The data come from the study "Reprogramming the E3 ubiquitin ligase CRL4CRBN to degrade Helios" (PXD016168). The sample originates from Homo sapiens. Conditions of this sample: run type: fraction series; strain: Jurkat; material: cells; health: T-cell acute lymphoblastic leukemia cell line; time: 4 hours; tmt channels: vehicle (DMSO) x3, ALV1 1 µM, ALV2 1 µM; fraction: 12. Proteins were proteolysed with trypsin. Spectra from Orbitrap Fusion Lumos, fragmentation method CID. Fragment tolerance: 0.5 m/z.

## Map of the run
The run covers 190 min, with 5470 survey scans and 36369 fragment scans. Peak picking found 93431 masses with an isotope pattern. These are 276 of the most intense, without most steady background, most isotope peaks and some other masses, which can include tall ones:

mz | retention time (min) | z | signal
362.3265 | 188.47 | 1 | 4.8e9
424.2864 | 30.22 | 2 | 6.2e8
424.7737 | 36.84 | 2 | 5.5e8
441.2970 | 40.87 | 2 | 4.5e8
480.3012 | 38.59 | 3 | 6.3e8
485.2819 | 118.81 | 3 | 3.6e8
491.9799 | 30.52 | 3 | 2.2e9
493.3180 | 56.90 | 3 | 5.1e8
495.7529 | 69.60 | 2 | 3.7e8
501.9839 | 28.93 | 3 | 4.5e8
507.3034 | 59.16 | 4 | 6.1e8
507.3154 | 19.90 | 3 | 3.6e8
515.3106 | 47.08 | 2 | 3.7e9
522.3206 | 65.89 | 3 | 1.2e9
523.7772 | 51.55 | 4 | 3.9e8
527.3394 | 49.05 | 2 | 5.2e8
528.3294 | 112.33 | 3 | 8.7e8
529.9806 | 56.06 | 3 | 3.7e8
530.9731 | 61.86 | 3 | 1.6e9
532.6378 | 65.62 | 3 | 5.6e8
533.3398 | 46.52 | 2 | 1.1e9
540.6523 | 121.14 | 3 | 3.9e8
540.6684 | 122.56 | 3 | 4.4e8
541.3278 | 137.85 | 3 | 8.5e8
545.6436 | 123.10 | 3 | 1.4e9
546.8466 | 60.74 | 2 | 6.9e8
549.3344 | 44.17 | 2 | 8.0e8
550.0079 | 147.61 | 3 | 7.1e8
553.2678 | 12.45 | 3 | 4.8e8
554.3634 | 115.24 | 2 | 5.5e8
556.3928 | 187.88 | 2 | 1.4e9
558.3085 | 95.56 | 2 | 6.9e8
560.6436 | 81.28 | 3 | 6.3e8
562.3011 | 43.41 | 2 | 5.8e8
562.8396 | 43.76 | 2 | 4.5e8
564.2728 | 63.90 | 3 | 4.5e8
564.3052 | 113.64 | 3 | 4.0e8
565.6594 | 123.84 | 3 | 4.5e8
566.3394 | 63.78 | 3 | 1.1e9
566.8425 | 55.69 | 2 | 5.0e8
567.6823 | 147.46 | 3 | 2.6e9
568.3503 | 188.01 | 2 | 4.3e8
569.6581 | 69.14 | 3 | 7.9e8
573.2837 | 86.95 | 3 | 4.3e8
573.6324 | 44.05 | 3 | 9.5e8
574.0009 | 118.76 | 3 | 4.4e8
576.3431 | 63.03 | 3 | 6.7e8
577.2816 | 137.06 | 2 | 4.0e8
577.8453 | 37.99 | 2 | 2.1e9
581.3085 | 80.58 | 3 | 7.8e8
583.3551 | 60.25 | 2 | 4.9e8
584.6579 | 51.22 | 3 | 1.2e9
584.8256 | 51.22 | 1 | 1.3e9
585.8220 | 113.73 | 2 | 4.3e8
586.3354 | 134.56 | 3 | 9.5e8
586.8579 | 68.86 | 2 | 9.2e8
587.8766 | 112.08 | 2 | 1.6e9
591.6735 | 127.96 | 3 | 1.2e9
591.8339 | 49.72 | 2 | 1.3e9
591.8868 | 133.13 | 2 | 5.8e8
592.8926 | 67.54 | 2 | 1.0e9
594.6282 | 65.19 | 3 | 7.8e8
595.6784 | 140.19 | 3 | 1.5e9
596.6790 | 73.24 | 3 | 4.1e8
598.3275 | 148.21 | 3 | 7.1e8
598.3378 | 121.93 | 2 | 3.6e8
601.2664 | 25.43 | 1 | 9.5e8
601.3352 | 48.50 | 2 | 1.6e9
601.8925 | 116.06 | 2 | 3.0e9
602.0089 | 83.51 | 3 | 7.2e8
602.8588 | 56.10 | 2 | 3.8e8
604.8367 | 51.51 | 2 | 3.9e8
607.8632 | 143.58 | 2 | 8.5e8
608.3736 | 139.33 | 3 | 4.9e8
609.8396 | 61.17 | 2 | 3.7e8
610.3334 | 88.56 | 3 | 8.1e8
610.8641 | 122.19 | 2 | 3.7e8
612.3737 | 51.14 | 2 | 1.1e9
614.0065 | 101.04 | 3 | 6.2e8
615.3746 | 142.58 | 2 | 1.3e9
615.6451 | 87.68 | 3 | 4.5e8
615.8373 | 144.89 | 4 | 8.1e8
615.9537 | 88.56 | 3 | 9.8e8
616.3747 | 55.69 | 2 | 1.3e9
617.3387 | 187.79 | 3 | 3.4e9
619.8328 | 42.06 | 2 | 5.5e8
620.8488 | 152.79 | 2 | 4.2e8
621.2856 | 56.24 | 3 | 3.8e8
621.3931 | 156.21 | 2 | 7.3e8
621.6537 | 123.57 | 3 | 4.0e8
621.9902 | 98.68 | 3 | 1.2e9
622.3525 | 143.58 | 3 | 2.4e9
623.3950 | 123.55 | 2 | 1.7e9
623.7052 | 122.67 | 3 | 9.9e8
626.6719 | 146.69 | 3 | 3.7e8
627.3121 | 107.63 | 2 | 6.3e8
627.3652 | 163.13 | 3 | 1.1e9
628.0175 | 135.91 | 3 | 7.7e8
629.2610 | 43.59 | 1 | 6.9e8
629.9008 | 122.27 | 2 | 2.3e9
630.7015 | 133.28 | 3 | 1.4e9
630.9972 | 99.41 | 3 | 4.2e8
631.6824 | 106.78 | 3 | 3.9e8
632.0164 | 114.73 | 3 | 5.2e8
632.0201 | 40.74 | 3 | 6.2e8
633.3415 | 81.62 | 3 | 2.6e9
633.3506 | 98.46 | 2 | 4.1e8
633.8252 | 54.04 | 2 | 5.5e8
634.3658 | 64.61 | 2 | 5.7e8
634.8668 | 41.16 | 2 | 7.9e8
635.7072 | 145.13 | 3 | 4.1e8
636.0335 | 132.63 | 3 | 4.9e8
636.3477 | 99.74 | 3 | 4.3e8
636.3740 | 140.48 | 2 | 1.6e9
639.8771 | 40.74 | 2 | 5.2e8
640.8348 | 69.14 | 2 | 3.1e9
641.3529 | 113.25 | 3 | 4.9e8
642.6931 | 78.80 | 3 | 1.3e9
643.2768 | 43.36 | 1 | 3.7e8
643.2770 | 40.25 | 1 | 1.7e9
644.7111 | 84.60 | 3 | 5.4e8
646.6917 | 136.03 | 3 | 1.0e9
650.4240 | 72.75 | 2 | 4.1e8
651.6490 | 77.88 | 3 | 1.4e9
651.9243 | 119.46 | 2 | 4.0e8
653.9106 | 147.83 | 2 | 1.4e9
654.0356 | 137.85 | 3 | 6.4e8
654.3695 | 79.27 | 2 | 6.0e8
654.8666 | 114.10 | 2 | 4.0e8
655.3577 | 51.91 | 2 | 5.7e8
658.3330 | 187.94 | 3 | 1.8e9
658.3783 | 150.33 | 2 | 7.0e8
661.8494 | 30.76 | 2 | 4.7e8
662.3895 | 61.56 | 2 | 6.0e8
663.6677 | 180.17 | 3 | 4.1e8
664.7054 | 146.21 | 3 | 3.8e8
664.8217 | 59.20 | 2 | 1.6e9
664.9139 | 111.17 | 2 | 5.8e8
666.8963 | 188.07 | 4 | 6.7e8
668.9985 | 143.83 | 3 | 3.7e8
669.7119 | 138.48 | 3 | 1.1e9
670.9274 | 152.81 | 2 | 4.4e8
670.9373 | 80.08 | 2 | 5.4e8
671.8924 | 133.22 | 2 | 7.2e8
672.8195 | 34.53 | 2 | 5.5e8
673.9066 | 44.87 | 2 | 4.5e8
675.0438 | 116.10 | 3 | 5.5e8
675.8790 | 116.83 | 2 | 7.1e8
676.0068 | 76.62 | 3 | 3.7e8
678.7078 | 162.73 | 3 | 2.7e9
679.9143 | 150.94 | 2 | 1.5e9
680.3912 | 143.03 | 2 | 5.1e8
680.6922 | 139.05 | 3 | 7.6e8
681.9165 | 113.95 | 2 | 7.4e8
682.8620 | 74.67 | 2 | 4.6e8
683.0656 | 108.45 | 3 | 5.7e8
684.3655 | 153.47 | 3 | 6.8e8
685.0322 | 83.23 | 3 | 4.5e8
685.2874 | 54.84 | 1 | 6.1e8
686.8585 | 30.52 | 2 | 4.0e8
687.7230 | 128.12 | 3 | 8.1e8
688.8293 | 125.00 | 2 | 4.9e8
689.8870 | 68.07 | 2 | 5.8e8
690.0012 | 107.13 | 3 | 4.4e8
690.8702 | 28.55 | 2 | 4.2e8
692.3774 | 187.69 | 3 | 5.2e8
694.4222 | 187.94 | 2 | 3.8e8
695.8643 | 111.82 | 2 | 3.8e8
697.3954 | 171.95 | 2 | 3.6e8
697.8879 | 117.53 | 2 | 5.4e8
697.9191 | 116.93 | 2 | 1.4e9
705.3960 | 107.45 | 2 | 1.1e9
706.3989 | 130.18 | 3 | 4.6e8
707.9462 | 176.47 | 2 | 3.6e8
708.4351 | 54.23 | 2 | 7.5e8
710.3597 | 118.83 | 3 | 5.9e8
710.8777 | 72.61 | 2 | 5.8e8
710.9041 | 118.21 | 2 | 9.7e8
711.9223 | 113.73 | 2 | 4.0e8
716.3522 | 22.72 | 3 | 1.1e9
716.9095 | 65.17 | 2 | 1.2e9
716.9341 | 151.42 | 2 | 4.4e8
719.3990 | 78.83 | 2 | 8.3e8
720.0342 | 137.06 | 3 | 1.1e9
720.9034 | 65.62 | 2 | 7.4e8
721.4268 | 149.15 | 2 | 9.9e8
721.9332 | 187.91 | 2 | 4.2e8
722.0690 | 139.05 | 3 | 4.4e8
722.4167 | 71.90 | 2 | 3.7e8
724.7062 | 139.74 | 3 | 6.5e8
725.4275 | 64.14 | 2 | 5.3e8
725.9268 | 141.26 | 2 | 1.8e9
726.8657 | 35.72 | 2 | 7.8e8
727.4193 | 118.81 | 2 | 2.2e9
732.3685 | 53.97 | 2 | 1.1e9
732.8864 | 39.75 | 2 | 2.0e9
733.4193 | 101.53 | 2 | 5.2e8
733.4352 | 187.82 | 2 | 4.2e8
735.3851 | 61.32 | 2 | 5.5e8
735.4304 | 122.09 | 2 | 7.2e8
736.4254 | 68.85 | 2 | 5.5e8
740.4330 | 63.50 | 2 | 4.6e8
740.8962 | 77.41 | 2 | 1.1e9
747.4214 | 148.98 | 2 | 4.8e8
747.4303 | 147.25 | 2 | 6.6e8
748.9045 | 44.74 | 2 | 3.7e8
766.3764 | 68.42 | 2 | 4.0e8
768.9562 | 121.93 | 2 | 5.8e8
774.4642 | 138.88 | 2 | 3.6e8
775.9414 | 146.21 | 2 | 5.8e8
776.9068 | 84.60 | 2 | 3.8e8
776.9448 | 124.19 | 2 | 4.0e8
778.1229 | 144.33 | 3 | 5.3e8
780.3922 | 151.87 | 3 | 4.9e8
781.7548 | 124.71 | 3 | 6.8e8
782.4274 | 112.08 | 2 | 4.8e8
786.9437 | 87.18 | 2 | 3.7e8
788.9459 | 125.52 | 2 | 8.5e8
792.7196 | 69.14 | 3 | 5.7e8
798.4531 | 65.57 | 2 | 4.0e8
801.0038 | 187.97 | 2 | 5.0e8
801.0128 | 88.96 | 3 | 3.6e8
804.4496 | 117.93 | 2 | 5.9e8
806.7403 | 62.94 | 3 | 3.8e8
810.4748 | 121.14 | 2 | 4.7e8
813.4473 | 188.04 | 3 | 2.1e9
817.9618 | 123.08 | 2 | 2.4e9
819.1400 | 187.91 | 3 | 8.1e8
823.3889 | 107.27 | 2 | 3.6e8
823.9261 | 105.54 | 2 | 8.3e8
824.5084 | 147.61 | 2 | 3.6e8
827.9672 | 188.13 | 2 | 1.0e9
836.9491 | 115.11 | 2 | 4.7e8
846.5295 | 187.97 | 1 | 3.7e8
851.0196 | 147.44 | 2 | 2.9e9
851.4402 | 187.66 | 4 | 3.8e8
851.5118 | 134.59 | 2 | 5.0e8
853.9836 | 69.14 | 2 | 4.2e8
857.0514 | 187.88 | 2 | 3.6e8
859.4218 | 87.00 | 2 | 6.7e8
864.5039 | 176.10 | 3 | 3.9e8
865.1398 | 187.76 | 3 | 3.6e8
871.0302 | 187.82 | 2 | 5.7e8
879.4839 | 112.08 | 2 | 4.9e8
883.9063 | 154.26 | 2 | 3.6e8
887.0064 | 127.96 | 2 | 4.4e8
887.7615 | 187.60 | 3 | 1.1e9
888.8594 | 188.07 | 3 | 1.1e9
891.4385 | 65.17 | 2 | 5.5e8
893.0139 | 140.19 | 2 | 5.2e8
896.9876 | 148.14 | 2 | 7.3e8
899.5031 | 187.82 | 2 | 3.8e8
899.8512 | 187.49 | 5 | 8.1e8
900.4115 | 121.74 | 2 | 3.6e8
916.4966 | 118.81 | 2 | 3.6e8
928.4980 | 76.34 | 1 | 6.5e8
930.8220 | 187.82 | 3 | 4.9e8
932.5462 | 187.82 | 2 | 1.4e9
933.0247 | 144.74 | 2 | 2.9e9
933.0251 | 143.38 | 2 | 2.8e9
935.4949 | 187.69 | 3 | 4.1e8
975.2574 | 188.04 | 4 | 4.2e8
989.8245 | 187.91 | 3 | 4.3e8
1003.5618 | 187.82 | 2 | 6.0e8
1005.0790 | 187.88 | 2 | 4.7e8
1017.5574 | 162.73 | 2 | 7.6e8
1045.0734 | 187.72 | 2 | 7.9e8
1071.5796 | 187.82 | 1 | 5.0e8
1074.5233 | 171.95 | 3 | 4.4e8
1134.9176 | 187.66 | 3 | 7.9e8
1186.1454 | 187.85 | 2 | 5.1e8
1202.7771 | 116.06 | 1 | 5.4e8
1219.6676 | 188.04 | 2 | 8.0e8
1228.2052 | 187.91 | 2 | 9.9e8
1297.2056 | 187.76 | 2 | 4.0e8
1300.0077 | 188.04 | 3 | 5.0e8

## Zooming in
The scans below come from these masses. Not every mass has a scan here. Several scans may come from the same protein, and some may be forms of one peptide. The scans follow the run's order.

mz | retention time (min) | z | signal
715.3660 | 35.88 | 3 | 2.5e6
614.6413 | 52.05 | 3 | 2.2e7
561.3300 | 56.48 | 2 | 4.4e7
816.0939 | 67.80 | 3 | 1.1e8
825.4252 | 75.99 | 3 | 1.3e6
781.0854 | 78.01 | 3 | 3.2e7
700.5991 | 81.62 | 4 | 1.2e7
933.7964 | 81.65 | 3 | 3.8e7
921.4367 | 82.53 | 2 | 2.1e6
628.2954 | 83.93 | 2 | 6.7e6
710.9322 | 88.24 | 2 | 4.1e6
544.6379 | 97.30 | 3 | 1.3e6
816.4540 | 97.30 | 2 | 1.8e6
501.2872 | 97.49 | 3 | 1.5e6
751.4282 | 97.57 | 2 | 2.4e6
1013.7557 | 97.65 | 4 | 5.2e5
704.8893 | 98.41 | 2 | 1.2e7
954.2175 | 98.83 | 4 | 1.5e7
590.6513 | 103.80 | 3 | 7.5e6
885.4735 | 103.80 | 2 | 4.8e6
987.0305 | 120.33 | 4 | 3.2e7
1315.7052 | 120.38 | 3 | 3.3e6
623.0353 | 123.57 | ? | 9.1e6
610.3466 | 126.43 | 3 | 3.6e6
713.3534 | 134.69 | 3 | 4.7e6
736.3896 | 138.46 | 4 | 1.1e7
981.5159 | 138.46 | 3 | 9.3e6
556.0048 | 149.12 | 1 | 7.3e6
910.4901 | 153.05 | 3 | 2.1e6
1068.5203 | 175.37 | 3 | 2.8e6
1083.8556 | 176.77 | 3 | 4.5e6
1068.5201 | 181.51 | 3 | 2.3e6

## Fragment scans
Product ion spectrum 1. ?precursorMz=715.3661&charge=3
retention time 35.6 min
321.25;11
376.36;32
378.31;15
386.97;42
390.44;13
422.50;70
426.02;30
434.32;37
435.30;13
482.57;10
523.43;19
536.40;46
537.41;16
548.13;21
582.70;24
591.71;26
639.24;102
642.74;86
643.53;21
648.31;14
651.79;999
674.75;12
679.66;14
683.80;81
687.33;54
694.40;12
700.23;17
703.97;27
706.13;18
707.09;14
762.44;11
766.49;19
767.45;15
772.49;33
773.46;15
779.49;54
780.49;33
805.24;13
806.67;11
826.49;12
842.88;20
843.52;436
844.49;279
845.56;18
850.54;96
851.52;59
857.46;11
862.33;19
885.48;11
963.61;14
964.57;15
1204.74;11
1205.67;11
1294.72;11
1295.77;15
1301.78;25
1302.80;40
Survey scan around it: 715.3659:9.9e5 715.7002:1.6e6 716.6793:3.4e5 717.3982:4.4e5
Ranked matches:
#1 (+229.16)-ADNNQAPPGSIAQDC(+57.02)K(+229.16): 99%
Peaks accounted for:
- y1, 376.36
- y2, 536.40
- y4, 779.49
- y5, 850.54
- y5(2+), 426.02
- y9, 1204.74
- y10, 1301.78
- y10(2+), 651.79
- b5, 772.49
- b6, 843.52
- b9(2+), 548.13
- b11, 1294.72
- b12(2+), 683.80
- b11-18(2+), 639.24
- y10-18(2+) or y10-17(2+), 642.74
- y2 13C, 537.41
- b5 13C, 773.46
- y4 13C, 780.49
- b6 13C, 844.49
- y5 13C, 851.52

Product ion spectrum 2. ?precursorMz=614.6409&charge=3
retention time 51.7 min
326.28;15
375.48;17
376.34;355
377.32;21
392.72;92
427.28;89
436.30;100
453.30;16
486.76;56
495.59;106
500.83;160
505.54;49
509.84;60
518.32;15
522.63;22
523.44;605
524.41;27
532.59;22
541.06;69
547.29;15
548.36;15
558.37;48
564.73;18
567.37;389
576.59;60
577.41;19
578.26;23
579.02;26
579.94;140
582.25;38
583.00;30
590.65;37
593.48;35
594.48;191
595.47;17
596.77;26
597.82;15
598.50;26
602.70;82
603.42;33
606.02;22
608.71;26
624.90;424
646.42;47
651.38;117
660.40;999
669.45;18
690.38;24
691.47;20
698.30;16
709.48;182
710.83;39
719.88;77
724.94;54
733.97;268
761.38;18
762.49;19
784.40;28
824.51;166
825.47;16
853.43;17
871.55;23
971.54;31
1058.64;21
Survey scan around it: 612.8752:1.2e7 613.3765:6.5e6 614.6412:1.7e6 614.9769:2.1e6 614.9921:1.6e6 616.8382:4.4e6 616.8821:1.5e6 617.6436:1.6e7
Ranked matches:
#1 (+229.16)-QHSSDSFDDAFK(+229.16): 99%
Peaks accounted for:
- y1, 376.34
- y2, 523.44
- y3, 594.48
- y4, 709.48
- y5, 824.51
- y6, 971.54
- y7, 1058.64
- b3, 582.25
- b4, 669.45
- b5, 784.40
- b5(2+), 392.72
- b6, 871.55
- b6(2+), 436.30
- b7(2+), 509.84
- b8(2+), 567.37
- b9(2+), 624.90
- b10(2+), 660.40
- b6-18(2+), 427.28
- b7-18(2+), 500.83
- b8-18(2+), 558.37
- b11-18(2+), 724.94
- b4-18 or b10-18(2+), 651.38
- b11(2+) or y11-18(2+), 733.97
- y1 13C, 377.32
- y2 13C, 524.41
- y3 13C, 595.47
- y5 13C, 825.47

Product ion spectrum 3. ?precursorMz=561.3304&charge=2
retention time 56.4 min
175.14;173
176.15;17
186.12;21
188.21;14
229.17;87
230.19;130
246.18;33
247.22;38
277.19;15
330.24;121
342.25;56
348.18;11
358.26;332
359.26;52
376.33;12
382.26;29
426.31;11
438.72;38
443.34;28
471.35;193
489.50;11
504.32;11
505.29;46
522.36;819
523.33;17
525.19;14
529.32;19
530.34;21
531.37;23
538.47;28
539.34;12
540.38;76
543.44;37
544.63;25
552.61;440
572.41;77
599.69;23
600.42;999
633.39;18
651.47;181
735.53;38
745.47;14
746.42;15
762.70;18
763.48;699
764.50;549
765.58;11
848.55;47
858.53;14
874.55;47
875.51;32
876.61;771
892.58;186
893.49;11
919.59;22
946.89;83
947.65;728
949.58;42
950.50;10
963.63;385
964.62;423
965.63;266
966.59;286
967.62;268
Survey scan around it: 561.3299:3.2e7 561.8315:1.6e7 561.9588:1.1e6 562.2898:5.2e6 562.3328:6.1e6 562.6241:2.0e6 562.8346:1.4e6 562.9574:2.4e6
Ranked matches:
#1 (+229.16)-QLEYLAR: 99%
Peaks accounted for:
- y1, 175.14
- y2, 246.18
- y3, 359.26
- y4, 522.36
- y5, 651.47
- y6, 764.50
- b1, 358.26
- b2, 471.35
- b3, 600.42
- b4, 763.48
- b5, 876.61
- b6, 947.65
- y2-17, 229.17
- y3-17, 342.25
- y4-17, 505.29
- a1, 330.24
- a2, 443.34
- a3, 572.41
- a4, 735.53
- a5, 848.55
- a6, 919.59
- precursor-18(2+), 552.61
- y4 13C, 523.33
- y6 13C, 765.58

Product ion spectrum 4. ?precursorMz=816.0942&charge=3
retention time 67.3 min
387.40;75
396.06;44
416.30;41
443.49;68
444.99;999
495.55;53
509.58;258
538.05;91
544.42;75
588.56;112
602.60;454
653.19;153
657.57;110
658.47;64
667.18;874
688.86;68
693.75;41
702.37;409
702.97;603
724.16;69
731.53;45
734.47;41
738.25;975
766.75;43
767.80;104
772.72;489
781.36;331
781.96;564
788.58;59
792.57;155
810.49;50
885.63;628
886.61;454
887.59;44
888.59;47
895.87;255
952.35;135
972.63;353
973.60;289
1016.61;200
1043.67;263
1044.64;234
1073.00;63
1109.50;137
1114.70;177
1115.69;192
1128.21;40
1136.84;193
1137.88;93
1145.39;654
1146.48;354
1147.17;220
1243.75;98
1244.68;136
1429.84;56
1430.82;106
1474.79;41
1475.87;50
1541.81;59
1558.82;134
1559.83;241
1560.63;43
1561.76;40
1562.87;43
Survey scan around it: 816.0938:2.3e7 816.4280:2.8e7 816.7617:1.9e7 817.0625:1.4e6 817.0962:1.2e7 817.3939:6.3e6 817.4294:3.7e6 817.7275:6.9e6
Ranked matches:
#1 (+229.16)-GK(+229.16)EDEGEEAASPMLQIQR: 99%
Peaks accounted for:
- y3, 416.30
- y4, 544.42
- y5, 657.57
- y6, 788.58
- y7, 885.63
- y7(2+), 443.49
- y8, 972.63
- y9, 1043.67
- y10, 1114.70
- y11, 1243.75
- y13, 1429.84
- y14, 1558.82
- b3(2+), 387.40
- b4, 888.59
- b4(2+), 444.99
- b5(2+), 509.58
- b6(2+), 538.05
- b7(2+), 602.60
- b8(2+), 667.18
- b9(2+), 702.37
- b10, 1474.79
- b10(2+), 738.25
- b11(2+), 781.36
- b13(2+), 895.87
- b14(2+), 952.35
- b16(2+), 1073.00
- b17(2+), 1136.84
- y14-17, 1541.81
- b11-18(2+), 772.72
- precursor-18(3+), 810.49
- y7 13C, 886.61

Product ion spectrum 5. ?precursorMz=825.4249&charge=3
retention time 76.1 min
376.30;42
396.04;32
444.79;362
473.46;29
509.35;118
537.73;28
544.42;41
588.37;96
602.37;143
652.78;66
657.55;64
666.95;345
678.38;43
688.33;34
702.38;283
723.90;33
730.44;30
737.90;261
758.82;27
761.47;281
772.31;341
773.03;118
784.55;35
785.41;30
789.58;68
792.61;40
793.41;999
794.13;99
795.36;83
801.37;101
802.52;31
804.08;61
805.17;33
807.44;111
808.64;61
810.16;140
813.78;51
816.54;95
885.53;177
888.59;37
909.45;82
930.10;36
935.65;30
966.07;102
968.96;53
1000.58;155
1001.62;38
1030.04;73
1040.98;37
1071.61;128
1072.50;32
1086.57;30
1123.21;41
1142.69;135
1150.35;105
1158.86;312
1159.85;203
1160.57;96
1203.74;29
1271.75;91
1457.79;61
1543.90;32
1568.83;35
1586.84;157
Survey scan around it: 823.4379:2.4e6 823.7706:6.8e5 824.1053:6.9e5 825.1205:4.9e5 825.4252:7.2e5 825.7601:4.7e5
Compared with scan 4, the neutral mass is about 27.99 Da heavier. Shared peaks include that scan's b5(2+), b7(2+), b8(2+), b9(2+), b10(2+), y4, y5 and y7. Moved by the same mass, divided by the ion's charge: that scan's b13(2+) to 909.45, b14(2+) to 966.07, b16(2+) to 1086.57, y8 to 1000.58, y9 to 1071.61.
Ranked matches:
#1 (+229.16)-GK(+229.16)EDEGEEAAS(+27.99)PMLQIQR: 90%
Peaks accounted for:
- y4, 544.42
- y5, 657.55
- y7, 885.53
- y8, 1000.58
- y9, 1071.61
- y10, 1142.69
- y11, 1271.75
- y13, 1457.79
- y14, 1586.84
- y14(2+), 793.41
- b4, 888.59
- b4(2+), 444.79
- b5(2+), 509.35
- b7, 1203.74
- b7(2+), 602.37
- b8(2+), 666.95
- b9(2+), 702.38
- b10(2+), 737.90
- b13(2+), 909.45
- b14(2+), 966.07
- b15(2+), 1030.04
- b16(2+), 1086.57
- y14-18, 1568.83
- y8 13C, 1001.62
- y9 13C, 1072.50

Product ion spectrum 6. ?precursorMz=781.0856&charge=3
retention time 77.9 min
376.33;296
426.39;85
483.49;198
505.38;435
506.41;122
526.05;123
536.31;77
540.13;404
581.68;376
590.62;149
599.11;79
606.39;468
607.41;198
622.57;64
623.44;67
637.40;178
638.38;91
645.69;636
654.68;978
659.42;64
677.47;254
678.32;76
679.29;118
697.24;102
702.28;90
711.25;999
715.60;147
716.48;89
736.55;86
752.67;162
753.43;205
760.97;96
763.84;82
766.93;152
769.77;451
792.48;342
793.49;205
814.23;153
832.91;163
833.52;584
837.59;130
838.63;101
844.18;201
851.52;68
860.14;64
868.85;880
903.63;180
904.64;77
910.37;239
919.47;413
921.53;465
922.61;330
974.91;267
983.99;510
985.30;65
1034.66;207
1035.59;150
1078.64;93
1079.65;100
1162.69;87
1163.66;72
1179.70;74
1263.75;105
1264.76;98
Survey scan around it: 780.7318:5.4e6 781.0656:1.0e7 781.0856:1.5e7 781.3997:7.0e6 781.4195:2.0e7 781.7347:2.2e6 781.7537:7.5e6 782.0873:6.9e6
Ranked matches:
#1 (+229.16)-QQHIDNITQIEDATEK(+229.16): 99%
Peaks accounted for:
- y1, 376.33
- y2, 505.38
- y3, 606.39
- y4, 677.47
- y5, 792.48
- y6, 921.53
- y7, 1034.66
- y8, 1162.69
- y9, 1263.75
- b3, 623.44
- b4, 736.55
- b5, 851.52
- b5(2+), 426.39
- b6(2+), 483.49
- b7, 1078.64
- b7(2+), 540.13
- b8, 1179.70
- b8(2+), 590.62
- b9(2+), 654.68
- b10(2+), 711.25
- b12(2+), 832.91
- b13(2+), 868.85
- b14(2+), 919.47
- b15(2+), 983.99
- y4-18, 659.42
- y8(2+) or b8-18(2+), 581.68
- y2 13C, 506.41
- y3 13C, 607.41
- y4 13C, 678.32
- y5 13C, 793.49
- y6 13C, 922.61
- y7 13C, 1035.59
- y8 13C, 1163.66
- y9 13C, 1264.76

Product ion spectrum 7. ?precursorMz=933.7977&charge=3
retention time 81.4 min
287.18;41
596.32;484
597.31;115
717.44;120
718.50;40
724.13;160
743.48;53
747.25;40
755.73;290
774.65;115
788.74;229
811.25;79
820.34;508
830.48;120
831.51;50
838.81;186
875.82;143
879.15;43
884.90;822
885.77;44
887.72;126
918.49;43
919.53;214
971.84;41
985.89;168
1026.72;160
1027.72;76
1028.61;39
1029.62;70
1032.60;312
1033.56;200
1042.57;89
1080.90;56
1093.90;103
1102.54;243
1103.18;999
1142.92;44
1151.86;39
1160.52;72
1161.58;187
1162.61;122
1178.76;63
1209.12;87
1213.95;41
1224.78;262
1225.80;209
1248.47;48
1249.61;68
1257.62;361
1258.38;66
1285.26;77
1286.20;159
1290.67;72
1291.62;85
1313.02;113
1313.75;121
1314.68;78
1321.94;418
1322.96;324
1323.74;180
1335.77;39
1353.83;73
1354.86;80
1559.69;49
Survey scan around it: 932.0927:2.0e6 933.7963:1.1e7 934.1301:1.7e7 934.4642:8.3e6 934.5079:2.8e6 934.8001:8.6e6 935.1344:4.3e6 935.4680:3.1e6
Ranked matches:
#1 (+229.16)-GPPDFSSDEEREPTPVLGSGAAAAGR: 99%
Peaks accounted for:
- y9, 717.44
- y12, 1026.72
- y14, 1224.78
- y15, 1353.83
- y16(2+), 755.73
- y17(2+), 820.34
- y18(2+), 884.90
- y22(2+), 1102.54
- y25(3+), 838.81
- b4, 596.32
- b5, 743.48
- b8, 1032.60
- b9, 1161.58
- b10, 1290.67
- b11(2+), 724.13
- b12(2+), 788.74
- b14(2+), 887.72
- b20(2+), 1142.92
- b22(2+), 1213.95
- b25(2+), 1313.02
- y15-18, 1335.77
- b6 or y10, 830.48
- y20(2+) or b16(2+), 985.89
- b4 13C, 597.31
- y9 13C, 718.50
- y12 13C, 1027.72
- b8 13C, 1033.56
- b9 13C, 1162.61
- y14 13C, 1225.80

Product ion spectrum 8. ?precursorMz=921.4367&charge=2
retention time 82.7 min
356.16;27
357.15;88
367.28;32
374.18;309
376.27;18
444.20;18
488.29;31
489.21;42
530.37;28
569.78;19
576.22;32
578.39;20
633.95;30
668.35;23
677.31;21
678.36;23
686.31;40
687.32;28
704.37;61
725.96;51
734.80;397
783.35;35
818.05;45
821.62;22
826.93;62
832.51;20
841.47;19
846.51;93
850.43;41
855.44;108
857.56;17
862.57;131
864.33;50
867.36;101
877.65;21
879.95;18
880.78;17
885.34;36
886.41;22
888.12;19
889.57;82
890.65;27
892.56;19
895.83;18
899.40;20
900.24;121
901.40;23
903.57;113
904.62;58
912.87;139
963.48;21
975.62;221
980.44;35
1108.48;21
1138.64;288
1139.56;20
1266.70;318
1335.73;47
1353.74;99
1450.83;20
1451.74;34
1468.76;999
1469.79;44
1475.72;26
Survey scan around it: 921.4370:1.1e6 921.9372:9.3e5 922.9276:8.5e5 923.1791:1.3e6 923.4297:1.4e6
Ranked matches:
#1 (+229.16)-HYGFQLYQSDPSGN: 99%
Peaks accounted for:
- y4, 374.18
- y5, 489.21
- y6, 576.22
- y7, 704.37
- y8, 867.36
- y9, 980.44
- y10, 1108.48
- y13, 1475.72
- b1, 367.28
- b2, 530.37
- b5, 862.57
- b6, 975.62
- b7, 1138.64
- b8, 1266.70
- b9, 1353.74
- b10, 1468.76
- b10(2+), 734.80
- b12(2+), 826.93
- b13(2+), 855.44
- y4-18, 356.16
- y4-17, 357.15
- y7-18, 686.31
- y8-17, 850.43
- y9-17, 963.48
- b9-18, 1335.73
- b10-17, 1451.74
- b13-18(2+), 846.51
- b7 13C, 1139.56
- b10 13C, 1469.79

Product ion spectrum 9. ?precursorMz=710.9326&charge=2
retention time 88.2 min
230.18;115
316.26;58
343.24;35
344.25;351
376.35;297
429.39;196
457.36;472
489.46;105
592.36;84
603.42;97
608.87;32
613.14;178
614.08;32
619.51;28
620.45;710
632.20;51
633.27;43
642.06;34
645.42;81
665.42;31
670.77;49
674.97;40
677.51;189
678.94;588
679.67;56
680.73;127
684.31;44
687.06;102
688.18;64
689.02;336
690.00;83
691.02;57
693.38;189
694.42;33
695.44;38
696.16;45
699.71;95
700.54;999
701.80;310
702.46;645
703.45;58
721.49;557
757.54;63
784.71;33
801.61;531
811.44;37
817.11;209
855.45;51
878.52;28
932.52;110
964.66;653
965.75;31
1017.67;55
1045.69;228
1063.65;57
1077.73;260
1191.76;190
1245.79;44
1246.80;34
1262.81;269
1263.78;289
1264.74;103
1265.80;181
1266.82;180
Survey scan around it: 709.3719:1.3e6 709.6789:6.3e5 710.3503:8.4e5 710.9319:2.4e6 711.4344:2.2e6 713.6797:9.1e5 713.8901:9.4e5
Ranked matches:
#1 (+229.16)-NLYTPNIK(+229.16): 99%
Peaks accounted for:
- y1, 376.35
- y2, 489.46
- y4, 700.54
- y5, 801.61
- y6, 964.66
- y7, 1077.73
- b1, 344.25
- b2, 457.36
- b3, 620.45
- b4, 721.49
- b6, 932.52
- b7, 1045.69
- a1, 316.26
- a2, 429.39
- a3, 592.36
- a7, 1017.67
- b3-17 or y3, 603.42
- precursor-18(2+), 701.80
- y6 13C, 965.75

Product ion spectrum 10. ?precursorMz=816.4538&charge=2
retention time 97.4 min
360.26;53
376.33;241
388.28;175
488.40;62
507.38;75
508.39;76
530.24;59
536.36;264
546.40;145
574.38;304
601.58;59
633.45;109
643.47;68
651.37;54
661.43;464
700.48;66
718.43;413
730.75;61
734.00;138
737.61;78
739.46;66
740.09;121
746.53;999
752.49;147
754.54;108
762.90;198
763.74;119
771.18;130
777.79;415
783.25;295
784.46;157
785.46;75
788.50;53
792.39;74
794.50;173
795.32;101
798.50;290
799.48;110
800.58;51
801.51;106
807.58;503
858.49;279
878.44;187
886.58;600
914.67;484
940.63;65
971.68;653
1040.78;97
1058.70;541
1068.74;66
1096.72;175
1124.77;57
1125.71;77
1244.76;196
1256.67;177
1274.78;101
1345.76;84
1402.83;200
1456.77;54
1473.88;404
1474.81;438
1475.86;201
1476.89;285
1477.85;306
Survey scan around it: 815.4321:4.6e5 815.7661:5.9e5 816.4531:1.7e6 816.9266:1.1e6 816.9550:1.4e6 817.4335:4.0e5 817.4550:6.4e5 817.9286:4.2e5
Ranked matches:
#1 (+229.16)-GTWSGPAPLC(+57.02)K(+229.16): 99%
Peaks accounted for:
- y1, 376.33
- y2, 536.36
- y4, 746.53
- y6, 914.67
- y7, 971.68
- y8, 1058.70
- y9, 1244.76
- y10, 1345.76
- b2, 388.28
- b3, 574.38
- b4, 661.43
- b5, 718.43
- b7, 886.58
- b9, 1096.72
- b10, 1256.67
- b4-18, 643.47
- b5-18, 700.48
- a2, 360.26
- a3, 546.40
- a4, 633.45
- a7, 858.49
- a9, 1068.74
- precursor-18(2+), 807.58

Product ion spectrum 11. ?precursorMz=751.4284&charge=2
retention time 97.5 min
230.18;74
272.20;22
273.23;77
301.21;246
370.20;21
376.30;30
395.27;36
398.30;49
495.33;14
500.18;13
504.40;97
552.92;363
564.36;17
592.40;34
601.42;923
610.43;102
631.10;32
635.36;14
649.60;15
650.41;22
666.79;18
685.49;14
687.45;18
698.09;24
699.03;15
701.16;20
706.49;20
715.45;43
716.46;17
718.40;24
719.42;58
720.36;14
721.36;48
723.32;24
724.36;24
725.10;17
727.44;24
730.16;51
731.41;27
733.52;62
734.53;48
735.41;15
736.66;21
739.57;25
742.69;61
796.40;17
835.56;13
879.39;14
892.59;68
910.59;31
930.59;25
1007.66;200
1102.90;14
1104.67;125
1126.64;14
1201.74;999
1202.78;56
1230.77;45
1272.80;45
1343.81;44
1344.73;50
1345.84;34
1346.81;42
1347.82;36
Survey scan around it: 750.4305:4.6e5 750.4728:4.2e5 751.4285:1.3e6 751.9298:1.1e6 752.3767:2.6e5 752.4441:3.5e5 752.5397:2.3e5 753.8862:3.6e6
Ranked matches:
#1 (+229.16)-APPPGGWPLQPR: 99%
Peaks accounted for:
- y2, 272.20
- y5, 610.43
- y8, 910.59
- y9, 1007.66
- y9(2+), 504.40
- y10, 1104.67
- y10(2+), 552.92
- y11, 1201.74
- y11(2+), 601.42
- b1, 301.21
- b2, 398.30
- b6, 706.49
- b7, 892.59
- b10, 1230.77
- a1, 273.23
- precursor-18(2+), 742.69

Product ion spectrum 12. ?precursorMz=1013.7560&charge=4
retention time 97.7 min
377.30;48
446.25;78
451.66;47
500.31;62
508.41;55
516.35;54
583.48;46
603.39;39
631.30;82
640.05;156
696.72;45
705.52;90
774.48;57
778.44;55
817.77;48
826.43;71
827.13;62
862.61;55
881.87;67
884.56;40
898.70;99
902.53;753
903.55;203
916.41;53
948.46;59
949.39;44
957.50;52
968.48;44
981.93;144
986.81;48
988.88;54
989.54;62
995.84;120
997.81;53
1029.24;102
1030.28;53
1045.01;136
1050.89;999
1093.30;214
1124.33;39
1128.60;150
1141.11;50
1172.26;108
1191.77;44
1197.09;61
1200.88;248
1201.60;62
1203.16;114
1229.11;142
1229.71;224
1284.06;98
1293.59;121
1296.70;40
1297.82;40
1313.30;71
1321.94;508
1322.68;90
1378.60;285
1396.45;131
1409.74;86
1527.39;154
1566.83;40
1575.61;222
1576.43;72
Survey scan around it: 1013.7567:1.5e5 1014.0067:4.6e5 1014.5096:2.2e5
Ranked matches:
#1 (+229.16)-SQASGNQPPSILGQGGSAQNM(+15.99)GPRPGAPSQGLFGQPSSR isolated at M+1: 45%
#2 (+229.16)-SQASGNQPPSILGQGGSAQN(+0.98)M(+15.99)GPRPGAPSQGLFGQPSSR: 15%
#3 (+229.16)-SQASGNQPPSILGQ(+0.98)GGSAQNM(+15.99)GPRPGAPSQGLFGQPSSR: 15%
#4 (+229.16)-SQASGNQPPSILGQGGSAQ(+0.98)NM(+15.99)GPRPGAPSQGLFGQPSSR: 5%
Peaks accounted for (best match):
- y4, 446.25
- y6, 631.30
- y7, 778.44
- y9, 948.46
- y20(2+), 1029.24
- y23(2+), 1172.26
- y24(2+), 1200.88
- y25(2+), 1229.11
- y26(2+), 1293.59
- y26(3+), 862.61
- y27(2+), 1321.94
- y28(2+), 1378.60
- y32(2+), 1575.61
- y32(3+), 1050.89
- y37(3+), 1203.16
- b3, 516.35
- b4, 603.39
- b6, 774.48
- b7, 902.53
- b11, 1296.70
- b12, 1409.74
- b12(2+), 705.52
- b27(2+), 1396.45
- b7-18, 884.56
- y18(2+) or b17(2+), 898.70
- y21(2+) or y33(3+), 1093.30
- y22(2+) or b21(2+), 1128.60
- b24(2+) or y26-18(2+), 1284.06
- b7 13C, 903.55
- y9 13C, 949.39
- b11 13C, 1297.82

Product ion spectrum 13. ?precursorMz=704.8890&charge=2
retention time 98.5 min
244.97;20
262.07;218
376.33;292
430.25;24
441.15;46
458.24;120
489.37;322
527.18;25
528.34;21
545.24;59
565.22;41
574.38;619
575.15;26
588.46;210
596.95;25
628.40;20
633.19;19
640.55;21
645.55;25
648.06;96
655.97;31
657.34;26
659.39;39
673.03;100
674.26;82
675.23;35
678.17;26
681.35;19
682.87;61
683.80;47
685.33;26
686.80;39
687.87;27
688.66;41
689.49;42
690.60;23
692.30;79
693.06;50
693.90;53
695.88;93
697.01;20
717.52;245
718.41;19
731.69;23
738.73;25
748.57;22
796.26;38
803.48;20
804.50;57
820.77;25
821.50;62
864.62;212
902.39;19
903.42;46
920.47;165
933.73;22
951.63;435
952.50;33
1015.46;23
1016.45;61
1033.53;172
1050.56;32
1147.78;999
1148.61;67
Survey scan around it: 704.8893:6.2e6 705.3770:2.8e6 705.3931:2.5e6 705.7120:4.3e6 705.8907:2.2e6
Ranked matches:
#1 NM(+15.99)PVSFEVIK(+229.16): 99%
Peaks accounted for:
- y1, 376.33
- y2, 489.37
- y3, 588.46
- y4, 717.52
- y5, 864.62
- y6, 951.63
- y8, 1147.78
- y8(2+), 574.38
- y9(2+), 648.06
- b2, 262.07
- b4, 458.24
- b5, 545.24
- b6, 692.30
- b7, 821.50
- b8, 920.47
- b9, 1033.53
- b4-17, 441.15
- b5-18, 527.18
- b7-18, 803.48
- b8-18, 902.39
- b8-17, 903.42
- b9-18, 1015.46
- b9-17, 1016.45
- a4, 430.25
- precursor-18(2+), 695.88
- y4 13C, 718.41
- y6 13C, 952.50
- y8 13C, 1148.61

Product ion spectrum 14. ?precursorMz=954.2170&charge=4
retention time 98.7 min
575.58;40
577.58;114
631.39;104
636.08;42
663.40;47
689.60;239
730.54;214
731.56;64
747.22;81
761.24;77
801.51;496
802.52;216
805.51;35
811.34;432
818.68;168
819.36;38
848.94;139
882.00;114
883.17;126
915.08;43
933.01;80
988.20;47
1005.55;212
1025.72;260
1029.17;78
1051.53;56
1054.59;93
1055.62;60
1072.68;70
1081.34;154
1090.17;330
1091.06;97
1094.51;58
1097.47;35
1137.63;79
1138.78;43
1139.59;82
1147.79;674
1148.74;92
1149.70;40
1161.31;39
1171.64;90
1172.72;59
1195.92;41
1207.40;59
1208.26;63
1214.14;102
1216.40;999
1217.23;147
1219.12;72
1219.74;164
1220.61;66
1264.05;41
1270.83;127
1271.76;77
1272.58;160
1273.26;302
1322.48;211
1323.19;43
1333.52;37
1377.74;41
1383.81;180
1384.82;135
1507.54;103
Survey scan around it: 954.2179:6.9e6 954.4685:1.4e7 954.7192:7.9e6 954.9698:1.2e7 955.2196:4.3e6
Ranked matches:
#1 (+229.16)-SQWVAPSSVVLHDEGQNEEDVEK(+229.16)EEETER: 99%
Peaks accounted for:
- y5, 663.40
- y9, 1377.74
- y9(2+), 689.60
- y10(2+), 747.22
- y13(2+), 933.01
- y15(2+), 1025.72
- y16(2+), 1090.17
- y17(2+), 1147.79
- y18(2+), 1216.40
- y18(3+), 811.34
- y19(2+), 1272.58
- y19(3+), 848.94
- y20(2+), 1322.48
- y20(3+), 882.00
- y24(2+), 1507.54
- y24(3+), 1005.55
- b3, 631.39
- b4, 730.54
- b5, 801.51
- b8, 1072.68
- b9, 1171.64
- b10, 1270.83
- b11, 1383.81
- b13(2+), 818.68
- b14(2+), 883.17
- b20(2+), 1219.12
- b28(3+), 1214.14
- b8-18, 1054.59
- b4 13C, 731.56
- b5 13C, 802.52
- b9 13C, 1172.72
- b10 13C, 1271.76
- b11 13C, 1384.82

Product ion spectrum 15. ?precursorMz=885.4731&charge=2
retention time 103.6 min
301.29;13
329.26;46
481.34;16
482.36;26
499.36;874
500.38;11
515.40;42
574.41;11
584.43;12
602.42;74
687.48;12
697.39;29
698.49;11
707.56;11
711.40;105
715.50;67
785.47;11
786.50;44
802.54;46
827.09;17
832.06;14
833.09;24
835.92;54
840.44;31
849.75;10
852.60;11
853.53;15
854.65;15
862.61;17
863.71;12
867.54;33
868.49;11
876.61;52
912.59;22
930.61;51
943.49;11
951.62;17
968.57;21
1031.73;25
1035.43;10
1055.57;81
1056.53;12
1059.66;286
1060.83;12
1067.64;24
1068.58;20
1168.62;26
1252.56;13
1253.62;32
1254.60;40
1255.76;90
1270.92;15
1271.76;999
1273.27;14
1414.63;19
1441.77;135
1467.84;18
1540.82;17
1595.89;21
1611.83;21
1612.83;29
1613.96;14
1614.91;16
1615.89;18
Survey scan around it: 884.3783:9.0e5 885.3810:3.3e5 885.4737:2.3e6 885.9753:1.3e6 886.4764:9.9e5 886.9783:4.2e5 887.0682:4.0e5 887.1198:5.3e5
Ranked matches:
#1 (+229.16)-VWSISQEPDPVQR: 99%
Peaks accounted for:
- y4, 499.36
- y6, 711.40
- y7, 840.44
- y8, 968.57
- y9, 1055.57
- y10, 1168.62
- y11, 1255.76
- y12, 1441.77
- b1, 329.26
- b2, 515.40
- b3, 602.42
- b4, 715.50
- b5, 802.54
- b6, 930.61
- b7, 1059.66
- b9, 1271.76
- b11, 1467.84
- b12, 1595.89
- y4-17, 482.36
- b4-18, 697.39
- b6-18, 912.59
- b9-18, 1253.62
- b9-17, 1254.60
- a7, 1031.73
- precursor-18(2+), 876.61
- y4 13C, 500.38
- b4-18 13C, 698.49
- y9 13C, 1056.53
- b7 13C, 1060.83

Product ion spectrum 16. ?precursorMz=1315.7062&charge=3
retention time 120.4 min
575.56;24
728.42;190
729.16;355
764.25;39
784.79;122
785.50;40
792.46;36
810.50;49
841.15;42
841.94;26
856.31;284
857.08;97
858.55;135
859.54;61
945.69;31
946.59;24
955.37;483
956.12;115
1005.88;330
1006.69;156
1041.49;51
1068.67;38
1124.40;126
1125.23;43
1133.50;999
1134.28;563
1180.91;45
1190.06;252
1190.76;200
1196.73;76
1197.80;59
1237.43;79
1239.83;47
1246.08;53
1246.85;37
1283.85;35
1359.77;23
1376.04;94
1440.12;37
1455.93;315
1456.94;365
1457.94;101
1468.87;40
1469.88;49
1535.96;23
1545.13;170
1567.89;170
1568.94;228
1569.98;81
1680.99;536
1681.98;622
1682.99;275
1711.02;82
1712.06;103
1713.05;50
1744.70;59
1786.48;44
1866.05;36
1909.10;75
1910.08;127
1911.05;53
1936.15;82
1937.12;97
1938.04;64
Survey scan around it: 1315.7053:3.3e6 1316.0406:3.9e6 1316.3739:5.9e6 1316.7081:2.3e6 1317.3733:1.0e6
Ranked matches:
#1 (+229.16)-TQPSSQPLQSGQVLPSATPTPSAPPTSQQELQAK(+229.16): 90%
Peaks accounted for:
- y3, 575.56
- y6, 945.69
- y11, 1455.93
- y11(2+), 728.42
- y14, 1711.02
- y14(2+), 856.31
- y16, 1909.10
- y16(2+), 955.37
- y17(2+), 1005.88
- y20(2+), 1133.50
- y21(2+), 1190.06
- b6, 858.55
- b8, 1068.67
- b9, 1196.73
- b10, 1283.85
- b12, 1468.87
- b13, 1567.89
- b14, 1680.99
- b17, 1936.15
- y20-18(2+), 1124.40
- b6 13C, 859.54
- b9 13C, 1197.80
- b14 13C, 1681.98
- y14 13C, 1712.06
- b17 13C, 1937.12

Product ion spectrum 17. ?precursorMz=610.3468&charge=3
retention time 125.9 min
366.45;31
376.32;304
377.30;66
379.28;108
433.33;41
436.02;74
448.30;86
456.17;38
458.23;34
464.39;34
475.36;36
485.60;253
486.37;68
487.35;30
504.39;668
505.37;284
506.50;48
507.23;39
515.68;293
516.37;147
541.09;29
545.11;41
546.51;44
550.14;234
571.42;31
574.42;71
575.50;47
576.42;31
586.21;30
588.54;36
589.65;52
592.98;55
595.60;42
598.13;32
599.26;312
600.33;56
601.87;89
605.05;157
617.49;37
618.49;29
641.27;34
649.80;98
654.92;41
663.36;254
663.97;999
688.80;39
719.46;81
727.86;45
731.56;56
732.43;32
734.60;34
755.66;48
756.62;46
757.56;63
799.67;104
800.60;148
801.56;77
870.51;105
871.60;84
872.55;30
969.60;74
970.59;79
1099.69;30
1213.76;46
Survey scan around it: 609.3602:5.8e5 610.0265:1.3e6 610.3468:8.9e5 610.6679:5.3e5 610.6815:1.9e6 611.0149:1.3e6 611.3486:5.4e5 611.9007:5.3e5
Ranked matches:
#1 (+229.16)-SMPPLDVENIQK(+229.16): 99%
Peaks accounted for:
- y1, 376.32
- y2, 504.39
- y3, 617.49
- y4, 731.56
- b2, 448.30
- b6, 870.51
- b7, 969.60
- b7(2+), 485.60
- b8(2+), 550.14
- b10(2+), 663.36
- y1 13C, 377.30
- y2 13C, 505.37
- y4 13C, 732.43

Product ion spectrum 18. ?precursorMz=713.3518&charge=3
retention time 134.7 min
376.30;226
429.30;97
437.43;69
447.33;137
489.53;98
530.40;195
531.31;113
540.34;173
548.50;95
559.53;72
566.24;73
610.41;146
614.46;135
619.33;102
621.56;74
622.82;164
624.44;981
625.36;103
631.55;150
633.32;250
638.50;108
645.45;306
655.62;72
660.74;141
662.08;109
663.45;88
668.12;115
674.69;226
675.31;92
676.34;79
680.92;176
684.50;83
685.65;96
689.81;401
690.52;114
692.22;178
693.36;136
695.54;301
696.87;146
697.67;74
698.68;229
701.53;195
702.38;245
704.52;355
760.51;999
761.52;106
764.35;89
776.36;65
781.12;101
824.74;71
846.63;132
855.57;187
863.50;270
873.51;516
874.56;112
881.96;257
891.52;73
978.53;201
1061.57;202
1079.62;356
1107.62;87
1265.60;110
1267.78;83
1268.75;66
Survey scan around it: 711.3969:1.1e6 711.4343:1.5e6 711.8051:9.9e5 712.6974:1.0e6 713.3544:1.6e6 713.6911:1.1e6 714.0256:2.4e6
Ranked matches:
#1 (+229.16)-SAC(+57.02)DTVDTWLDD(-18.01)TAK(+229.16): 40%
#2 (+229.16)-SAC(+57.02)DTVDTWLDDT(-18.01)AK(+229.16): 35%
#3 (+229.16)-SAC(+57.02)DTVDTWLD(-18.01)DTAK(+229.16): 15%
The site of the modification is ambiguous.
Peaks accounted for (best match):
- y1, 376.30
- y2, 447.33
- y3, 548.50
- y4, 645.45
- y5, 760.51
- y6, 873.51
- y6(2+), 437.43
- y9(2+), 638.50
- b4, 663.45
- b5, 764.35
- b6, 863.50
- b7, 978.53
- b8, 1079.62
- b8(2+), 540.34
- b9, 1265.60
- b9(2+), 633.32
- b10(2+), 689.81
- b13(2+), 846.63
- b14(2+), 881.96
- y6-18, 855.57
- b8-18, 1061.57
- b9-18(2+), 624.44
- b10-18(2+), 680.92
- y5 13C, 761.52
- y6 13C, 874.56

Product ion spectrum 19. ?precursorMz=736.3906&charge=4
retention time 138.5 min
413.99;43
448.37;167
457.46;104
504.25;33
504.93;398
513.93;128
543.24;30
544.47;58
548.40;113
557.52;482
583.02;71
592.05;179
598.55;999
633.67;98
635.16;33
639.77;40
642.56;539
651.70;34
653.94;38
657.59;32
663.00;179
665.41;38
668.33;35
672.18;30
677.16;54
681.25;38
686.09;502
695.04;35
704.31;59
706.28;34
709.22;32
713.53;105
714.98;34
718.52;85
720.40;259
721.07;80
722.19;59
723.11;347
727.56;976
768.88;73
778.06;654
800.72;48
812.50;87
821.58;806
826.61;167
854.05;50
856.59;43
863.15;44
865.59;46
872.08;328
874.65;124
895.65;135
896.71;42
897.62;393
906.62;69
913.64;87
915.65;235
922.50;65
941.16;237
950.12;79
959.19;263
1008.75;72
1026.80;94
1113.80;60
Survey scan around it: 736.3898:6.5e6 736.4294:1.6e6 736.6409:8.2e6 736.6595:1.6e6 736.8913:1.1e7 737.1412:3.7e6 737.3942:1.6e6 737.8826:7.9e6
Ranked matches:
#1 (+229.16)-VAELALSLSSTSDDEPPSSVSHGAK(+229.16): 99%
Peaks accounted for:
- y10(2+), 598.55
- y11(2+), 663.00
- y12(2+), 720.40
- y13(2+), 778.06
- y14(2+), 821.58
- y15(2+), 872.08
- y16(2+), 915.65
- y17(2+), 959.19
- b4, 642.56
- b5, 713.53
- b6, 826.61
- b7, 913.64
- b8, 1026.80
- b9, 1113.80
- b9(2+), 557.52
- b12(2+), 695.04
- b15(2+), 874.65
- y14-18(2+), 812.50
- b7-18, 895.65
- b8-18, 1008.75
- b12-18(2+), 686.09
- b7-18 13C, 896.71

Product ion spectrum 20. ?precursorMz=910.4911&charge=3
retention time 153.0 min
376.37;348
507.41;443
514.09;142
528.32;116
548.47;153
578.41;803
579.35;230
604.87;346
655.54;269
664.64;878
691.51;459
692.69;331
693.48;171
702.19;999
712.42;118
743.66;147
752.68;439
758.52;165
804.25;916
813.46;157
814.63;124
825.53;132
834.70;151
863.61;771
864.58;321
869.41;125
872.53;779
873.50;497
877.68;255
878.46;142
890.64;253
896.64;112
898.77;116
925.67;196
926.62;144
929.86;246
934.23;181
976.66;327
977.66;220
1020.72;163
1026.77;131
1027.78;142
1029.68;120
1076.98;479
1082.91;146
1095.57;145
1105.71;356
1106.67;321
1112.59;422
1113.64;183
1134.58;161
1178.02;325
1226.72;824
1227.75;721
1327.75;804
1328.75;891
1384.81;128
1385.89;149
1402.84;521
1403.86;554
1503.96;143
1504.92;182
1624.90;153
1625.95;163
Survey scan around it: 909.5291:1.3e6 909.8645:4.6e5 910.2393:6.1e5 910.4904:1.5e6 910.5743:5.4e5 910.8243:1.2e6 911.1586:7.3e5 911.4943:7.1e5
Ranked matches:
#1 (+229.16)-SNVNNNPGSITPTVELN(+0.98)GLAMK(+229.16): 95%
Peaks accounted for:
- y1, 376.37
- y2, 507.41
- y3, 578.41
- y4, 691.51
- y6, 863.61
- y7, 976.66
- y8, 1105.71
- y11, 1402.84
- y11(2+), 702.19
- y12, 1503.96
- y12(2+), 752.68
- y16(2+), 929.86
- b5, 758.52
- b6, 872.53
- b8(2+), 514.09
- b10, 1226.72
- b11, 1327.75
- b11(2+), 664.64
- b14, 1624.90
- b15(2+), 877.68
- b16(2+), 934.23
- b19(2+), 1076.98
- b21(2+), 1178.02
- y11-18, 1384.81
- y12-18(2+), 743.66
- b9-18, 1095.57
- b11-18(2+), 655.54
- b14-18(2+), 804.25
- y3 13C, 579.35
- y6 13C, 864.58
- b6 13C, 873.50
- y7 13C, 977.66
- b10 13C, 1227.75
- y11 13C, 1403.86
- b14 13C, 1625.95

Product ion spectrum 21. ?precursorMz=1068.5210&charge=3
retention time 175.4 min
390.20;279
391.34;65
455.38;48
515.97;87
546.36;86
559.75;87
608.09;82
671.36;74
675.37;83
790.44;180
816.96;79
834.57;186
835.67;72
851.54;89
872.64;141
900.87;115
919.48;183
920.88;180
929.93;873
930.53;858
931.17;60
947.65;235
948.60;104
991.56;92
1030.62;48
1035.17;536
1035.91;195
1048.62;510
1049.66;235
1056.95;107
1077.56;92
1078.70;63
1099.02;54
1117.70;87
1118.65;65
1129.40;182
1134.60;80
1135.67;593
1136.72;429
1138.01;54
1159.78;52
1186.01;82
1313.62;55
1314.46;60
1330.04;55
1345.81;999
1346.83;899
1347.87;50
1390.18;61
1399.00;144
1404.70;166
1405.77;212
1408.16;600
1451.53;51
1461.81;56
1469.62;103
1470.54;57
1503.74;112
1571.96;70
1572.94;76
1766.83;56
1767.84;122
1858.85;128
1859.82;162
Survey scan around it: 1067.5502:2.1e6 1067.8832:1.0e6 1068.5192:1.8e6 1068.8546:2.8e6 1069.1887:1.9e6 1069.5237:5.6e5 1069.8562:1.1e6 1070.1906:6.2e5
Ranked matches:
#1 (+229.16)-VLDNYLTSPLPEEVD(-18.01)ETSAEDEGVSQR: 50%
#2 (+229.16)-VLDNYLTSPLPEEVDET(-18.01)SAEDEGVSQR: 20%
#3 (+229.16)-VLDNYLTSPLPEEVDE(-18.01)TSAEDEGVSQR: 10%
The site of the modification is ambiguous.
Peaks accounted for (best match):
- y3, 390.20
- y5, 546.36
- y6, 675.37
- y7, 790.44
- y8, 919.48
- y10, 1077.56
- y13, 1404.70
- y14, 1503.74
- y15(2+), 816.96
- y17, 1858.85
- y17(2+), 929.93
- y19(2+), 1035.17
- y21(2+), 1129.40
- y22(2+), 1186.01
- b4, 671.36
- b5, 834.57
- b6, 947.65
- b7, 1048.62
- b8, 1135.67
- b10, 1345.81
- b12, 1571.96
- b14(2+), 900.87
- b24(2+), 1408.16
- b25(2+), 1451.53
- y16-18(2+), 872.64
- y17-18(2+), 920.88
- b7-18, 1030.62
- b8-18, 1117.70
- b24-18(2+), 1399.00
- y3 13C, 391.34
- b5 13C, 835.67
- b6 13C, 948.60
- b7 13C, 1049.66
- b8 13C, 1136.72
- b10 13C, 1346.83
- b12 13C, 1572.94
- y17 13C, 1859.82

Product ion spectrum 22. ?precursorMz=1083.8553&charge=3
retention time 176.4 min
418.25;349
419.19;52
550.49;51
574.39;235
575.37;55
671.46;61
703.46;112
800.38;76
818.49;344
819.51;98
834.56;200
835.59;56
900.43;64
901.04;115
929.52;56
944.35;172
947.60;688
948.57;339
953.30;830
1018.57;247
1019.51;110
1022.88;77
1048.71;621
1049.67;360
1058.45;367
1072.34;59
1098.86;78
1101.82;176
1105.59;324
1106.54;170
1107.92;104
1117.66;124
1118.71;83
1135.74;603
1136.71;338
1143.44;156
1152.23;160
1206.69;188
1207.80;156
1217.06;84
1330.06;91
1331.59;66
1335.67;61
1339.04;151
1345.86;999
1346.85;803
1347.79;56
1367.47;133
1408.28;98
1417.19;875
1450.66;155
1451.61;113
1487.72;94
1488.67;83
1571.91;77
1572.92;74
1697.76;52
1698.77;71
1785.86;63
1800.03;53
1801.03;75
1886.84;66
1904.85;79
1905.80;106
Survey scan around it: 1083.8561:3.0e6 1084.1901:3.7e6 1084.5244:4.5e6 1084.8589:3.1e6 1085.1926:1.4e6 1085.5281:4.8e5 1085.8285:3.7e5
Ranked matches:
#1 (+229.16)-VLDNYLTSPLPEEVDETSAEDEGVS(+27.99)QR: 85%
Peaks accounted for:
- y3, 418.25
- y5, 574.39
- y6, 703.46
- y7, 818.49
- y9, 1018.57
- y10, 1105.59
- y11, 1206.69
- y12, 1335.67
- y13, 1450.66
- y17, 1904.85
- y17(2+), 953.30
- y19(2+), 1058.45
- y20(2+), 1101.82
- b4, 671.46
- b5, 834.56
- b7, 1048.71
- b8, 1135.74
- b10, 1345.86
- b12, 1571.91
- b14, 1800.03
- b16(2+), 1022.88
- b20(2+), 1217.06
- b22(2+), 1339.04
- b23(2+), 1367.47
- y7-18, 800.38
- y8-18, 929.52
- y17-18, 1886.84
- b8-18, 1117.66
- b18-18(2+), 1107.92
- b6 or y8, 947.60
- y21(2+) or b19(2+), 1152.23
- y3 13C, 419.19
- y5 13C, 575.37
- y7 13C, 819.51
- b5 13C, 835.59
- y9 13C, 1019.51
- b7 13C, 1049.67
- y10 13C, 1106.54
- b8 13C, 1136.71
- y11 13C, 1207.80
- b10 13C, 1346.85
- y13 13C, 1451.61
- b12 13C, 1572.92
- y17 13C, 1905.80

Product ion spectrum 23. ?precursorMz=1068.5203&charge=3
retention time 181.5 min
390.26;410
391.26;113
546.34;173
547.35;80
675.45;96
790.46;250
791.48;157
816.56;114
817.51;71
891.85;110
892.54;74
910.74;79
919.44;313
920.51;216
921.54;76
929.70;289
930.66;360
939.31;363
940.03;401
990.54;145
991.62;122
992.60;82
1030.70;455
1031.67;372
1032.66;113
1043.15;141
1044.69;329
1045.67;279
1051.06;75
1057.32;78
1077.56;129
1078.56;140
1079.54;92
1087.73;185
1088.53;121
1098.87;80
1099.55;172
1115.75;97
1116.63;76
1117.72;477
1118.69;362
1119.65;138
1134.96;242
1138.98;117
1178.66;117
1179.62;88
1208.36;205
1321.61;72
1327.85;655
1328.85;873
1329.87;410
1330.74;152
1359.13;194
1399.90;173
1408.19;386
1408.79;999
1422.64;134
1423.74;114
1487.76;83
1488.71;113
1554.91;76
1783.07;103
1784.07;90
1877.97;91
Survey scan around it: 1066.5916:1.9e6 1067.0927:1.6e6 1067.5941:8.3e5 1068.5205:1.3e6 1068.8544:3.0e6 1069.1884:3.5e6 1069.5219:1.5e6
Ranked matches:
#1 (+229.16)-VLD(-18.01)NYLTSPLPEEVDETSAEDEGVSQR: 75%
Peaks accounted for:
- y3, 390.26
- y5, 546.34
- y6, 675.45
- y7, 790.46
- y8, 919.44
- y9, 990.54
- y10, 1077.56
- y11, 1178.66
- y13, 1422.64
- y17(2+), 939.31
- y20(2+), 1087.73
- b5, 816.56
- b6, 929.70
- b7, 1030.70
- b8, 1117.72
- b10, 1327.85
- b14(2+), 891.85
- y20-18(2+), 1078.56
- b15-18(2+), 940.03
- b18-18(2+), 1098.87
- y3 13C, 391.26
- y5 13C, 547.35
- y7 13C, 791.48
- b5 13C, 817.51
- y8 13C, 920.51
- b7 13C, 1031.67
- b8 13C, 1118.69
- y11 13C, 1179.62
- y13 13C, 1423.74

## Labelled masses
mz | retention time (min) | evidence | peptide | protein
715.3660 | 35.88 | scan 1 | (+229.16)-ADNNQAPPGSIAQDC(+57.02)K(+229.16) | STAU2
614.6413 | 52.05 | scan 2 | (+229.16)-QHSSDSFDDAFK(+229.16) | CMTR1
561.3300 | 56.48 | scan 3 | (+229.16)-QLEYLAR | STAU2
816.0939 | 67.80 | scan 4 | (+229.16)-GK(+229.16)EDEGEEAASPMLQIQR | DYNC1H1
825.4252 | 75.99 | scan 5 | (+229.16)-GK(+229.16)EDEGEEAAS(+27.99)PMLQIQR | DYNC1H1
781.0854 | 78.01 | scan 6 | (+229.16)-QQHIDNITQIEDATEK(+229.16) | TRIM14
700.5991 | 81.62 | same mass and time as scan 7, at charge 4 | (+229.16)-GPPDFSSDEEREPTPVLGSGAAAAGR | TMPO
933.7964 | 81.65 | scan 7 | (+229.16)-GPPDFSSDEEREPTPVLGSGAAAAGR | TMPO
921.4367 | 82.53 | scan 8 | (+229.16)-HYGFQLYQSDPSGN | PSMA4
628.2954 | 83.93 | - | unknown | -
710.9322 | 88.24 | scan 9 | (+229.16)-NLYTPNIK(+229.16) | TANC2
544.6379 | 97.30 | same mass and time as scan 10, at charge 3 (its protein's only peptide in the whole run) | (+229.16)-GTWSGPAPLC(+57.02)K(+229.16) | CR2 (rests on one peptide)
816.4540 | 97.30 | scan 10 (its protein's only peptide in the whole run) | (+229.16)-GTWSGPAPLC(+57.02)K(+229.16) | CR2 (rests on one peptide)
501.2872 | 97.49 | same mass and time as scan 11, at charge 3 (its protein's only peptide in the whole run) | (+229.16)-APPPGGWPLQPR | ZMAT5 (rests on one peptide)
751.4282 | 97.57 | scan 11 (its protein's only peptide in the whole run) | (+229.16)-APPPGGWPLQPR | ZMAT5 (rests on one peptide)
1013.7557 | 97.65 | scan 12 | (+229.16)-SQASGNQPPSILGQGGSAQNM(+15.99)GPRPGAPSQGLFGQPSSR isolated at M+1 (only a guess) | NCOA5, if the peptide is right
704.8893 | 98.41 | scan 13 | NM(+15.99)PVSFEVIK(+229.16) | STAU2
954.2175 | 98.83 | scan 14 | (+229.16)-SQWVAPSSVVLHDEGQNEEDVEK(+229.16)EEETER | DIS3
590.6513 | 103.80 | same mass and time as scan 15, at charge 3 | (+229.16)-VWSISQEPDPVQR | TRIM14
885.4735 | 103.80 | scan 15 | (+229.16)-VWSISQEPDPVQR | TRIM14
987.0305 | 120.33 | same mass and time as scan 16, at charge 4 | (+229.16)-TQPSSQPLQSGQVLPSATPTPSAPPTSQQELQAK(+229.16) | NCOA5
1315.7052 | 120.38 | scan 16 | (+229.16)-TQPSSQPLQSGQVLPSATPTPSAPPTSQQELQAK(+229.16) | NCOA5
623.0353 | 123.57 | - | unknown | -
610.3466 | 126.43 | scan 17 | (+229.16)-SMPPLDVENIQK(+229.16) | TMPO
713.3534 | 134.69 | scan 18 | (+229.16)-SAC(+57.02)DTVDTWLDD(-18.01)TAK(+229.16) (site uncertain) | DYNC1H1
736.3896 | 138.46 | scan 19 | (+229.16)-VAELALSLSSTSDDEPPSSVSHGAK(+229.16) | CMTR1
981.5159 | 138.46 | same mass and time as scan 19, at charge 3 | (+229.16)-VAELALSLSSTSDDEPPSSVSHGAK(+229.16) | CMTR1
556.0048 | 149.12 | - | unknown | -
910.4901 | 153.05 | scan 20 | (+229.16)-SNVNNNPGSITPTVELN(+0.98)GLAMK(+229.16) | STAU2
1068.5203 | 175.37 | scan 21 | (+229.16)-VLDNYLTSPLPEEVD(-18.01)ETSAEDEGVSQR (uncertain) | CLIC1, if the peptide is right
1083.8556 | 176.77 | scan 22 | (+229.16)-VLDNYLTSPLPEEVDETSAEDEGVS(+27.99)QR | CLIC1
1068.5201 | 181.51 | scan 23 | (+229.16)-VLD(-18.01)NYLTSPLPEEVDETSAEDEGVSQR (uncertain) | CLIC1, if the peptide is right

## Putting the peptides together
- Scans 1, 3, 13 and 20: 4 peptides of Double-stranded RNA-binding protein Staufen homolog 2 (STAU2, Q9NUL3). These scans cover residues 85-106, 220-229, 499-505 and 549-564 of its 570 residues.
- Scans 2 and 19: 2 peptides of Cap-specific mRNA (nucleoside-2'-O-)-methyltransferase 1 (CMTR1, Q8N1G2). These scans cover residues 20-44 and 61-72 of its 835 residues.
- Scans 4, 5 and 18: 2 peptides of Cytoplasmic dynein 1 heavy chain 1 (DYNC1H1, Q14204). These scans cover residues 2400-2417 and 4214-4228 of its 4646 residues.
- Scans 6 and 15: 2 peptides of Tripartite motif-containing protein 14 (TRIM14, Q14142). These scans cover residues 84-99 and 165-177 of its 442 residues.
- Scans 7 and 17: 2 peptides of Lamina-associated polypeptide 2, isoform alpha (TMPO, P42166). These scans cover residues 61-86 and 399-410 of its 694 residues.